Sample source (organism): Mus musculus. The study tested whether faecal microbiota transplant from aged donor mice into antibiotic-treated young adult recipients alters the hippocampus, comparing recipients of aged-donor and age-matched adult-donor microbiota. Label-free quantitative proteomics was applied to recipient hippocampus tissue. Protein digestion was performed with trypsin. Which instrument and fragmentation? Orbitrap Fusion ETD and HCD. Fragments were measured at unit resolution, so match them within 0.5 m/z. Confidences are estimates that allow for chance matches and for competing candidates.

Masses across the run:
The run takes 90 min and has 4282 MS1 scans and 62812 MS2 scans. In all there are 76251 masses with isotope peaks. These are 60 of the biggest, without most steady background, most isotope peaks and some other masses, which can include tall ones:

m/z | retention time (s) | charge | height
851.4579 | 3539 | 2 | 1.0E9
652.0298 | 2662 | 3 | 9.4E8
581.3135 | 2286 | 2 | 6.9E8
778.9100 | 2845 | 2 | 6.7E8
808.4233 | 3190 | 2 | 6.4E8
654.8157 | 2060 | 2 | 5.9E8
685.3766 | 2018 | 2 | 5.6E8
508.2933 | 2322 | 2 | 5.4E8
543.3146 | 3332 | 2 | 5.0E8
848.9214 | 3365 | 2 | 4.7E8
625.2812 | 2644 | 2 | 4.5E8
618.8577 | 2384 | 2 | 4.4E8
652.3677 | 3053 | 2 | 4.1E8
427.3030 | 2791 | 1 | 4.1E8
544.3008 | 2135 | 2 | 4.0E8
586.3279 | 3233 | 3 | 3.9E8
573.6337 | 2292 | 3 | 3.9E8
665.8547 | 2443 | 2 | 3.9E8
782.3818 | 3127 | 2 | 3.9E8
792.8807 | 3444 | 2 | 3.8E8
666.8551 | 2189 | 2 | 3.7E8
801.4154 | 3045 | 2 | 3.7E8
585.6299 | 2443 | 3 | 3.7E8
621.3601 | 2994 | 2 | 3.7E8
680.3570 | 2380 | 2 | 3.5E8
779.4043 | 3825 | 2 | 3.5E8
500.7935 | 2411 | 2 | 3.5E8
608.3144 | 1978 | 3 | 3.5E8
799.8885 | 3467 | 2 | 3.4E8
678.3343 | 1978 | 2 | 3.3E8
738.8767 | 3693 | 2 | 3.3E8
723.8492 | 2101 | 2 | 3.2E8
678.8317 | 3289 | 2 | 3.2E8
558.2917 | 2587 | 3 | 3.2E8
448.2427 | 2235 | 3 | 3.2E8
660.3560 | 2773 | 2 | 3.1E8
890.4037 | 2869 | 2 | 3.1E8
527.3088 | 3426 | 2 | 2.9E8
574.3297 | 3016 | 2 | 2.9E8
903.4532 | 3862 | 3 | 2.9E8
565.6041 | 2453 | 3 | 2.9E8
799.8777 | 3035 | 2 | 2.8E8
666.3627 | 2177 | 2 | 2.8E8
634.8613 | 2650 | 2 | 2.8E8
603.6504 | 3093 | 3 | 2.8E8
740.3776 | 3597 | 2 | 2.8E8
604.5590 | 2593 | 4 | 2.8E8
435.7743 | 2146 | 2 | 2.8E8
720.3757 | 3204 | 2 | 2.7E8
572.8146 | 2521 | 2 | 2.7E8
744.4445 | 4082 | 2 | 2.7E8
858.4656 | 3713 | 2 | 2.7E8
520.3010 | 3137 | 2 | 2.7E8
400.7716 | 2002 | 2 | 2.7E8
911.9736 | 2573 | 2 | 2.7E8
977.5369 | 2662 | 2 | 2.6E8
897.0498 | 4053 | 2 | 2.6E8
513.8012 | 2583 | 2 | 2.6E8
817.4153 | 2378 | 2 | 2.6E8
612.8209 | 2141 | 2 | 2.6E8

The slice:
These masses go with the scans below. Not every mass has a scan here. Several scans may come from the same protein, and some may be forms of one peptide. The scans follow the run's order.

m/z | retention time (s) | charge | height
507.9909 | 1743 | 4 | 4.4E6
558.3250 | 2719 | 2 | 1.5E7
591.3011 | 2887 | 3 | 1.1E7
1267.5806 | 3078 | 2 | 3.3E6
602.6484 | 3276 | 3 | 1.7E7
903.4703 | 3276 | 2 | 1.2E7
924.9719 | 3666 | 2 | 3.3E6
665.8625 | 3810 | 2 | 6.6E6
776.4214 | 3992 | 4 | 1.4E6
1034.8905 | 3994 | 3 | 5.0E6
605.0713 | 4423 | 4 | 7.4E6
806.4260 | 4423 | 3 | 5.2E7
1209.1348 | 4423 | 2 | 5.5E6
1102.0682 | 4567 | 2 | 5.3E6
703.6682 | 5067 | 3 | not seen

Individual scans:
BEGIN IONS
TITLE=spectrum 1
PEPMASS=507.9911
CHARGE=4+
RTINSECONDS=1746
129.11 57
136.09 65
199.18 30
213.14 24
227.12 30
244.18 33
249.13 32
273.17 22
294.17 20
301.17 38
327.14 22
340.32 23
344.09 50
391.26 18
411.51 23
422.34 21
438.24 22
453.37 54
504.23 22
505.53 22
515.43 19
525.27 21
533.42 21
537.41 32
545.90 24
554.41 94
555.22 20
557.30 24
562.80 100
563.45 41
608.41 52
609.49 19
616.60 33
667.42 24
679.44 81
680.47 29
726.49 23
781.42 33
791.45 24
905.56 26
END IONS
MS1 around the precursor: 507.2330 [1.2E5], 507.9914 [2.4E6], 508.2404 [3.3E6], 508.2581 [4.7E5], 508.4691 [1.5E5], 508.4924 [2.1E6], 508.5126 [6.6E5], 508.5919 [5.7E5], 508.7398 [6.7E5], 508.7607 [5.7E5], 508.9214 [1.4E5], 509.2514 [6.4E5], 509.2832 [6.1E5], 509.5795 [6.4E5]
Interpreted peaks:
- 294.17: y2
- 422.34: y3
- 537.41: y4
- 608.41: y5
- 679.44: y6
- 340.32: y6^2+
- 905.56: y8
- 453.37: y8^2+
- 616.60: y11^2+
- 411.51: y11^3+
- 344.09: b2
- 562.80: b9^2+
- 129.11: y1-18
- 791.45: y7-17
- 781.42: b6-17
- 136.09: imm. Y
- 609.49: y5 13C
- 680.47: y6 13C
Plausible peptides:
1. [+43.0058]-YHPDKNPDNPEAADKFK (moderate, 65%)
Protein: DnaJ homolog subfamily C member 5 (Dnajc5, P60904), if the peptide is right

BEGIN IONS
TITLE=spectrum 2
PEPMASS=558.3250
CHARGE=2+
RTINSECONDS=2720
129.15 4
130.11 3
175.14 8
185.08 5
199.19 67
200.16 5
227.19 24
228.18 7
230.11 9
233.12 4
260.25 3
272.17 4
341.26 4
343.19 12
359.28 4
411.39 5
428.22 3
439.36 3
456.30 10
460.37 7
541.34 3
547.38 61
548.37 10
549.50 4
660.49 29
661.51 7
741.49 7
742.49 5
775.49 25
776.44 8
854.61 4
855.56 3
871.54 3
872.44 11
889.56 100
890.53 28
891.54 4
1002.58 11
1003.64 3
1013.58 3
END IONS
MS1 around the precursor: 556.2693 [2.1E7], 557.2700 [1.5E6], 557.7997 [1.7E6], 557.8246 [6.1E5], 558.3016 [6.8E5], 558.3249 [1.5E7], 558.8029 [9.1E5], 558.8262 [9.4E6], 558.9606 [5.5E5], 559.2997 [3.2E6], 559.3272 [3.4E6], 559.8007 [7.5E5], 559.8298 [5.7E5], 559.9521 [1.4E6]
Interpreted peaks:
- 175.14: y1
- 359.28: y3
- 460.37: y4
- 547.38: y5
- 660.49: y6
- 775.49: y7
- 889.56: y8
- 1002.58: y9
- 227.19: b2
- 456.30: b4
- 871.54: y8-18
- 872.44: y8-17
- 439.36: b4-17
- 199.19: a2
- 428.22: a4
- 541.34: a5
- 548.37: y5 13C
- 661.51: y6 13C
- 776.44: y7 13C
- 890.53: y8 13C
- 1003.64: y9 13C
Plausible peptides:
1. LLNDISTALR (very strong, 99%)
Protein: Ras/Rap GTPase-activating protein SynGAP (Syngap1, F6SEU4)

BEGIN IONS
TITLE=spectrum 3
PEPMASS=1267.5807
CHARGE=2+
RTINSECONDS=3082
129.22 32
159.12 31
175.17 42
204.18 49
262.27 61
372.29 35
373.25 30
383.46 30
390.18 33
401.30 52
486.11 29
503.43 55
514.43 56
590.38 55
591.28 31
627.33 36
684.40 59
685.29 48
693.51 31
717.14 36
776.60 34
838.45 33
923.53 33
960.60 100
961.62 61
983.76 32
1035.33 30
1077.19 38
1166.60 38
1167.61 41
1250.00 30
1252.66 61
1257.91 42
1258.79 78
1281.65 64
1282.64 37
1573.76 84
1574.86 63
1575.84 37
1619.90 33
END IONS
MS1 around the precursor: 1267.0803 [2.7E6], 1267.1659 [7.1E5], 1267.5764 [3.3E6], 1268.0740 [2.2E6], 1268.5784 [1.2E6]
Interpreted peaks:
- 262.27: y2
- 390.18: y3
- 503.43: y4
- 590.38: y5
- 776.60: y6
- 960.60: y8
- 1252.66: y10
- 684.40: y11^2+
- 693.51: b5
- 923.53: b7
- 1166.60: b9
- 1281.65: b10
- 1573.76: b12
- 129.22: y1-18
- 1257.91: precursor-18^2+
- 159.12: imm. W
- 961.62: y8 13C
- 1282.64: b10 13C
- 1574.86: b12 13C
Plausible peptides:
1. FREFLETQDDYEPSWSLQDK via the M+1 peak (very strong, 99%)
Protein: ADP-ribosylation factor GTPase-activating protein 1 (Arfgap1, Q9EPJ9)

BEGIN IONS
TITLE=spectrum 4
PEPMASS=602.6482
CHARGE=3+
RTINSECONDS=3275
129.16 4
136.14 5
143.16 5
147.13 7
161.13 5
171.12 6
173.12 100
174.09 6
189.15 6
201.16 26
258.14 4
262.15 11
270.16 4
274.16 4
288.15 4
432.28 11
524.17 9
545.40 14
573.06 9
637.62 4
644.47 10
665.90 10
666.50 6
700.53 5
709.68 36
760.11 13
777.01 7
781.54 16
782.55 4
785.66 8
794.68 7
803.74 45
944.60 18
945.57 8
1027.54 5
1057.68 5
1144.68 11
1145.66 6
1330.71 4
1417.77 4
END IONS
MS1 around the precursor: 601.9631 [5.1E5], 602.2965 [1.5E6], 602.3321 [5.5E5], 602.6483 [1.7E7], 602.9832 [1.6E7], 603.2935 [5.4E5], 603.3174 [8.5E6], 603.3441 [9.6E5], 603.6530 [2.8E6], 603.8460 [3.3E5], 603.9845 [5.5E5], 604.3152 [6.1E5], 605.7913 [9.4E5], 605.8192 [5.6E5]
Interpreted peaks:
- 147.13: y1
- 262.15: y2
- 432.28: y4
- 545.40: y5
- 644.47: y6
- 781.54: y7
- 944.60: y8
- 1057.68: y9
- 1144.68: y10
- 637.62: y11^2+
- 1330.71: y12
- 665.90: y12^2+
- 1417.77: y13
- 709.68: y13^2+
- 760.11: y14^2+
- 803.74: y15^2+
- 201.16: b2
- 288.15: b3
- 129.16: y1-18
- 700.53: y13-18^2+
- 270.16: b3-18
- 173.12: a2
- 573.06: y10^2+ or b11-18^2+
- 136.14: imm. Y
- 782.55: y7 13C
- 945.57: y8 13C
- 1145.66: y10 13C
Plausible peptides:
1. SLSTSGESLYHVLGLDK (very strong, 99%)
Protein: DnaJ homolog subfamily C member 5 (Dnajc5, P60904)

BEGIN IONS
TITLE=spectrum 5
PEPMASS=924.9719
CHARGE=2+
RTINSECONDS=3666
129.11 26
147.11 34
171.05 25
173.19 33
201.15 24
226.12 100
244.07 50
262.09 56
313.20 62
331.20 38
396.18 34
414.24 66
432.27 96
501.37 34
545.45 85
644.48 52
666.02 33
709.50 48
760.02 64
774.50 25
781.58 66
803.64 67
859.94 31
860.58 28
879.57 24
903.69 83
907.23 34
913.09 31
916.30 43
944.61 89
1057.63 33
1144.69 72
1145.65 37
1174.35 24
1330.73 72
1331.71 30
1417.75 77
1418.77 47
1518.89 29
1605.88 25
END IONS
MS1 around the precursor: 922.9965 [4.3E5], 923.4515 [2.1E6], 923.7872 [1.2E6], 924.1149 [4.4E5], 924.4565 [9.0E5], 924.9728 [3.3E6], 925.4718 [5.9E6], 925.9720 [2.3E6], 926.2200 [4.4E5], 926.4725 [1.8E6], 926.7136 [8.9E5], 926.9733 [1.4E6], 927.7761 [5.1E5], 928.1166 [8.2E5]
Relative to scan 4, the neutral mass is about 43.01 Da heavier. Shared peaks include that scan's y8, y9, y10, y12, y12^2+, y13, y14^2+ and y15^2+. Moved by the same mass: that scan's b2 to 244.07, b3 to 331.20.
Interpreted peaks:
- 147.11: y1
- 262.09: y2
- 545.45: y5
- 644.48: y6
- 781.58: y7
- 944.61: y8
- 1057.63: y9
- 1144.69: y10
- 1330.73: y12
- 666.02: y12^2+
- 1417.75: y13
- 1518.89: y14
- 760.02: y14^2+
- 1605.88: y15
- 803.64: y15^2+
- 859.94: y16^2+
- 244.07: b2
- 331.20: b3
- 129.11: y1-18
- 226.12: b2-18
- 313.20: b3-18
- 414.24: b4-18
- 501.37: b5-18
- 774.50: b8-18
- 432.27: y4 or b4
- 709.50: y13^2+ or b13^2+
- 916.30: precursor-18^2+
- 1145.65: y10 13C
- 1331.71: y12 13C
- 1418.77: y13 13C
Plausible peptides:
1. [+43.0058]-SLSTSGESLYHVLGLDK (strong, 90%)
Protein: DnaJ homolog subfamily C member 5 (Dnajc5, P60904)

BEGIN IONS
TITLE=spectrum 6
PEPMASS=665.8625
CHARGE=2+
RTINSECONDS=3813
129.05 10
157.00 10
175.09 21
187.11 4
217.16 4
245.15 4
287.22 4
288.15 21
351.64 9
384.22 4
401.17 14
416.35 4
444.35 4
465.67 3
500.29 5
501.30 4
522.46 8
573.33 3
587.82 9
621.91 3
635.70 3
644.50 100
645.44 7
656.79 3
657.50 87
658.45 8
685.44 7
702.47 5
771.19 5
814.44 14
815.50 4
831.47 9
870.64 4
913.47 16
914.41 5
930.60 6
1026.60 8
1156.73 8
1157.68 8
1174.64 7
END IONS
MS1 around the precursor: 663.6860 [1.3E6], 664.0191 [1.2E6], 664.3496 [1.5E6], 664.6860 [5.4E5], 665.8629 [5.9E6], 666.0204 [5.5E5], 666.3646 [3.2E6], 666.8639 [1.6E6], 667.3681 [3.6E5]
Interpreted peaks:
- 175.09: y1
- 444.35: y3
- 573.33: y4
- 702.47: y5
- 351.64: y5^2+
- 831.47: y6
- 416.35: y6^2+
- 930.60: y7
- 465.67: y7^2+
- 522.46: y8^2+
- 1174.64: y9
- 587.82: y9^2+
- 157.00: b1
- 288.15: b2
- 401.17: b3
- 500.29: b4
- 1156.73: b9
- 685.44: y5-17
- 814.44: y6-17
- 913.47: y7-17
- 1026.60: y8-17
- 384.22: b3-17
- 129.05: a1
- 656.79: precursor-18^2+
- 815.50: y6-17 13C
- 914.41: y7-17 13C
Plausible peptides:
1. [+43.0058]-LMLVEEELRR (strong, 85%)
Protein: Ras/Rap GTPase-activating protein SynGAP (Syngap1, F6SEU4)

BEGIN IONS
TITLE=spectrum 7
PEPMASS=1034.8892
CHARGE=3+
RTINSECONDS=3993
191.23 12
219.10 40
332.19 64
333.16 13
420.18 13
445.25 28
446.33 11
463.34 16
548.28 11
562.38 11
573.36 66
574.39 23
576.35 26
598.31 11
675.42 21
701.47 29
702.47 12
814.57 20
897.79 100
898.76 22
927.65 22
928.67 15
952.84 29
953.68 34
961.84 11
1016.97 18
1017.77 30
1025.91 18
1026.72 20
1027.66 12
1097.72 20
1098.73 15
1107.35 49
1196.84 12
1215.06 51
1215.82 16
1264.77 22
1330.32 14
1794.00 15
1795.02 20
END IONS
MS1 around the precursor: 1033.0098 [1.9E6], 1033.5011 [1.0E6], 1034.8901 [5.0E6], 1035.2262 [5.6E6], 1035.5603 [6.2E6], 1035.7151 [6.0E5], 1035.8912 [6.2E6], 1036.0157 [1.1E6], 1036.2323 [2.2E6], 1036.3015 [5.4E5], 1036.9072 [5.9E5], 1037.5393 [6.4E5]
Interpreted peaks:
- 573.36: y5
- 701.47: y6
- 814.57: y7
- 927.65: y8
- 1026.72: y9
- 1097.72: y10
- 1196.84: y11
- 1794.00: y16
- 897.79: y16^2+
- 961.84: y17^2+
- 1025.91: y18^2+
- 1107.35: y19^2+
- 1215.06: y21^2+
- 219.10: b2
- 332.19: b3
- 445.25: b4
- 576.35: b5
- 675.42: b6
- 953.68: b16^2+
- 191.23: a2
- 548.28: a5
- 446.33: b4 13C
- 574.39: y5 13C
- 702.47: y6 13C
- 928.67: y8 13C
- 1027.66: y9 13C
- 1098.73: y10 13C
- 1795.02: y16 13C
Plausible peptides:
1. AFLLMVSQYQQPQENEVAVLLKPISEK (very strong, 99%)
Protein: Adenylyl cyclase-associated protein 2 (Cap2, Q9CYT6)

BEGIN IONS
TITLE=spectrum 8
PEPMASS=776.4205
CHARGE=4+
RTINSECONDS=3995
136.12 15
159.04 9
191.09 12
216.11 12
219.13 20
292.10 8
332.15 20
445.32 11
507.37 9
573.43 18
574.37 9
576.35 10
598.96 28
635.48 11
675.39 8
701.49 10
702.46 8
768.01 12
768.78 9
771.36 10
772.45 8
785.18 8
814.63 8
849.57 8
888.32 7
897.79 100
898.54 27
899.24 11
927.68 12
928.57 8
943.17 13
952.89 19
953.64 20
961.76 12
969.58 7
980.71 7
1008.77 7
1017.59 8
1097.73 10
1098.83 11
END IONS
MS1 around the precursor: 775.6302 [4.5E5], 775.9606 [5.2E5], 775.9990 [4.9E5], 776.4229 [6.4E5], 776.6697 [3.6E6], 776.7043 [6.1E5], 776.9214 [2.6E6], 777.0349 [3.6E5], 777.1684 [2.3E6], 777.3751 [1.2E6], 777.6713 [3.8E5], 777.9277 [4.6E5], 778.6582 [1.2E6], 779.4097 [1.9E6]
Same neutral mass as scan 7, in a different charge state and at about the same time. Shared peaks include that scan's b6, y5, y6, y7, y8, y10, y16^2+ and y17^2+.
Interpreted peaks:
- 573.43: y5
- 701.49: y6
- 814.63: y7
- 927.68: y8
- 1097.73: y10
- 785.18: y14^2+
- 897.79: y16^2+
- 961.76: y17^2+
- 219.13: b2
- 332.15: b3
- 445.32: b4
- 576.35: b5
- 675.39: b6
- 768.01: b13^2+
- 1008.77: y9-18
- 191.09: a2
- 598.96: y11^2+ or y16^3+
- 136.12: imm. Y
- 928.57: y8 13C
Plausible peptides:
1. AFLLMVSQYQQPQENEVAVLLKPISEK (very strong, 99%)
Protein: Adenylyl cyclase-associated protein 2 (Cap2, Q9CYT6)

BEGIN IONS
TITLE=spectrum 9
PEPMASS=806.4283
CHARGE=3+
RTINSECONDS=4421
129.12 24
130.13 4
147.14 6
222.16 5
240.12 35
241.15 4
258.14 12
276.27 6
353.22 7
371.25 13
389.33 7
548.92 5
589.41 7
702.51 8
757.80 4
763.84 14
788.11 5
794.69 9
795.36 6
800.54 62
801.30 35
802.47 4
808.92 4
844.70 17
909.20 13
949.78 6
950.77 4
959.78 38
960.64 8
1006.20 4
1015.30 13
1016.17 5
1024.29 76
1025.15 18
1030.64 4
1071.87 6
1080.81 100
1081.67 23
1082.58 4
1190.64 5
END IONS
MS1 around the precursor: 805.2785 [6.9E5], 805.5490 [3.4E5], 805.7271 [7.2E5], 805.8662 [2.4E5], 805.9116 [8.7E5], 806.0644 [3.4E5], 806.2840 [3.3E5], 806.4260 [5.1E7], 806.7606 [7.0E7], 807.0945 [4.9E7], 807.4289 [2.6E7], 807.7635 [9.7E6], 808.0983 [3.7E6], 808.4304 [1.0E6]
Interpreted peaks:
- 147.14: y1
- 276.27: y2
- 389.33: y3
- 589.41: y5
- 702.51: y6
- 1030.64: y9
- 1190.64: y10
- 788.11: y13^2+
- 844.70: y14^2+
- 909.20: y15^2+
- 959.78: y16^2+
- 1024.29: y17^2+
- 1080.81: y18^2+
- 763.84: y19^3+
- 258.14: b2
- 371.25: b3
- 808.92: b13^2+
- 129.12: y1-18
- 240.12: b2-18
- 353.22: b3-18
- 1006.20: b17-18^2+
- 1015.30: b17^2+ or y17-18^2+
- 800.54: precursor-18^3+
Plausible peptides:
1. EKIETELRDIC[+57.0215]NDVLSLLEK (very strong, 99%)
Protein: 14-3-3 protein zeta/delta (Ywhaz, P63101)

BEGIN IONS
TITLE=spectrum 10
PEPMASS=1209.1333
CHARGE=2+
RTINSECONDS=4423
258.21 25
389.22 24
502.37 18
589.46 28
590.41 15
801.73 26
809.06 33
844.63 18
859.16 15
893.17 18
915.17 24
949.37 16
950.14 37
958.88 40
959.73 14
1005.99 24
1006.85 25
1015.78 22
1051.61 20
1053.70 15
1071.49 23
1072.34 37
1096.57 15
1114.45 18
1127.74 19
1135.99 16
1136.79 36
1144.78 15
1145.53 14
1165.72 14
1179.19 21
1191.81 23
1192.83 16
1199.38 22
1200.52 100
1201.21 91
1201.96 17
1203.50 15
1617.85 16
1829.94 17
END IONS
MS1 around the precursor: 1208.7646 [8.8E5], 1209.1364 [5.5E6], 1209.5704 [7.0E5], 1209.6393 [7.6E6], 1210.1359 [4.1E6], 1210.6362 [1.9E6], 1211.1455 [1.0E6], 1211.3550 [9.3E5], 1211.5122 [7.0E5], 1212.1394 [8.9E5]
The same neutral mass as scan 9, at another charge and at about the same time. Recurring here: scan 9's b2, b13^2+, y3, y5 and y14^2+.
Interpreted peaks:
- 389.22: y3
- 502.37: y4
- 589.46: y5
- 801.73: y7
- 844.63: y14^2+
- 1144.78: y19^2+
- 258.21: b2
- 1114.45: b9
- 809.06: b13^2+
- 915.17: b15^2+
- 1096.57: b9-18
- 1200.52: precursor-18^2+
- 590.41: y5 13C
Plausible peptides:
1. EKIETELRDIC[+57.0215]NDVLSLLEK (very strong, 99%)
Protein: 14-3-3 protein zeta/delta (Ywhaz, P63101)

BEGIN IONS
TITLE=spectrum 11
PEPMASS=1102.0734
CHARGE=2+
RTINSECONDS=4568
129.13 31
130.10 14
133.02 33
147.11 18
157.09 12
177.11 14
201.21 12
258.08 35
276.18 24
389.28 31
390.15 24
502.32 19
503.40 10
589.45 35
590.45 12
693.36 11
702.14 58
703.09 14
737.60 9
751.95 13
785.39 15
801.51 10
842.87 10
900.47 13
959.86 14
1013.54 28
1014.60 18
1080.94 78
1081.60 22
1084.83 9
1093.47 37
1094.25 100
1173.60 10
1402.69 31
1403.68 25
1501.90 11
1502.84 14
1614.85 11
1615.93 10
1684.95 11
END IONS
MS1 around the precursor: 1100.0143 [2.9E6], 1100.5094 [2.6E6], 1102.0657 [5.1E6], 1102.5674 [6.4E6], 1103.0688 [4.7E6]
Compared with scan 10, the neutral mass is about 214.12 Da lighter. Recurring here: scan 10's y3, y4, y5 and y7. Shifted by that mass, divided by the ion's charge: scan 10's b9 to 900.47 (b7 here), b13^2+ to 702.14 (b11^2+ here).
Interpreted peaks:
- 147.11: y1
- 276.18: y2
- 389.28: y3
- 502.32: y4
- 589.45: y5
- 801.51: y7
- 959.86: y16^2+
- 157.09: b1
- 785.39: b6
- 900.47: b7
- 1013.54: b8
- 1173.60: b9
- 1402.69: b11
- 702.14: b11^2+
- 1501.90: b12
- 1614.85: b13
- 129.13: a1
- 258.08: a2
- 1093.47: precursor-18^2+
- 590.45: y5 13C
- 1014.60: b8 13C
- 1403.68: b11 13C
- 1615.93: b13 13C
Plausible peptides:
1. [+43.0058]-IETELRDIC[+57.0215]NDVLSLLEK (strong, 85%)
Protein: 14-3-3 protein zeta/delta (Ywhaz, P63101)

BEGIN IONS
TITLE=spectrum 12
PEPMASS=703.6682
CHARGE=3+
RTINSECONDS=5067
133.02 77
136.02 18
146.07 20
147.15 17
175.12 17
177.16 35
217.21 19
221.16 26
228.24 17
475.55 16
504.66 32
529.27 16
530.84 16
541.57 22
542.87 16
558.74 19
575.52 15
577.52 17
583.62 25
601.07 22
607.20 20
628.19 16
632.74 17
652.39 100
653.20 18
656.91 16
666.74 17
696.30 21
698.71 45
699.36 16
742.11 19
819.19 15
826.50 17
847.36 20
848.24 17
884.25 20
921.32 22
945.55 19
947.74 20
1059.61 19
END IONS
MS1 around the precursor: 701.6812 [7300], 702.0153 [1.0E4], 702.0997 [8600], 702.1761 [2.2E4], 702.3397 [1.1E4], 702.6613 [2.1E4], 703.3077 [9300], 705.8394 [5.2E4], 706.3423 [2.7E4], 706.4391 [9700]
Interpreted peaks:
- 175.12: y1
- 530.84: y9^2+
- 133.02: b2^2+
- 228.24: y2-18
- 136.02: imm. Y
Plausible peptides:
1. TYSADLALVDFQHASEDAR (weak, 60%)
Protein: Leukocyte elastase inhibitor C (Serpinb1c, Q5SV42), if the peptide is right

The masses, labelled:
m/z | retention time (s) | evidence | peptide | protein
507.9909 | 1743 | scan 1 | [+43.0058]-YHPDKNPDNPEAADKFK (uncertain) | Dnajc5, if the peptide is right
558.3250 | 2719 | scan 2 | LLNDISTALR | Syngap1
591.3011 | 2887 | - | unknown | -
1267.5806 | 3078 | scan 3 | FREFLETQDDYEPSWSLQDK via the M+1 peak | Arfgap1
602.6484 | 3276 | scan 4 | SLSTSGESLYHVLGLDK | Dnajc5
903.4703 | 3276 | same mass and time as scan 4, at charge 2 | SLSTSGESLYHVLGLDK | Dnajc5
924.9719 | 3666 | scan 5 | [+43.0058]-SLSTSGESLYHVLGLDK | Dnajc5
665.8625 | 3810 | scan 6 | [+43.0058]-LMLVEEELRR | Syngap1
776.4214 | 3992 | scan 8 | AFLLMVSQYQQPQENEVAVLLKPISEK | Cap2
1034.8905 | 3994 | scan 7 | AFLLMVSQYQQPQENEVAVLLKPISEK | Cap2
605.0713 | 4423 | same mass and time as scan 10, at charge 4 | EKIETELRDIC[+57.0215]NDVLSLLEK | Ywhaz
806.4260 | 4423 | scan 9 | EKIETELRDIC[+57.0215]NDVLSLLEK | Ywhaz
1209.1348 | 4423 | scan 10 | EKIETELRDIC[+57.0215]NDVLSLLEK | Ywhaz
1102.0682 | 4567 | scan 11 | [+43.0058]-IETELRDIC[+57.0215]NDVLSLLEK | Ywhaz
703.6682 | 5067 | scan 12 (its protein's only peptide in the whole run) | TYSADLALVDFQHASEDAR (uncertain) | Serpinb1c, if the peptide is right (rests on one peptide)

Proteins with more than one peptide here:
- Scans 2 and 6: 2 peptides of Ras/Rap GTPase-activating protein SynGAP (Syngap1, F6SEU4). These scans cover residues 717-726 and 1263-1272 of its 1340 residues.
- Scans 9, 10 and 11: 2 peptides of 14-3-3 protein zeta/delta (Ywhaz, P63101). These scans cover residues 84-103 of its 245 residues.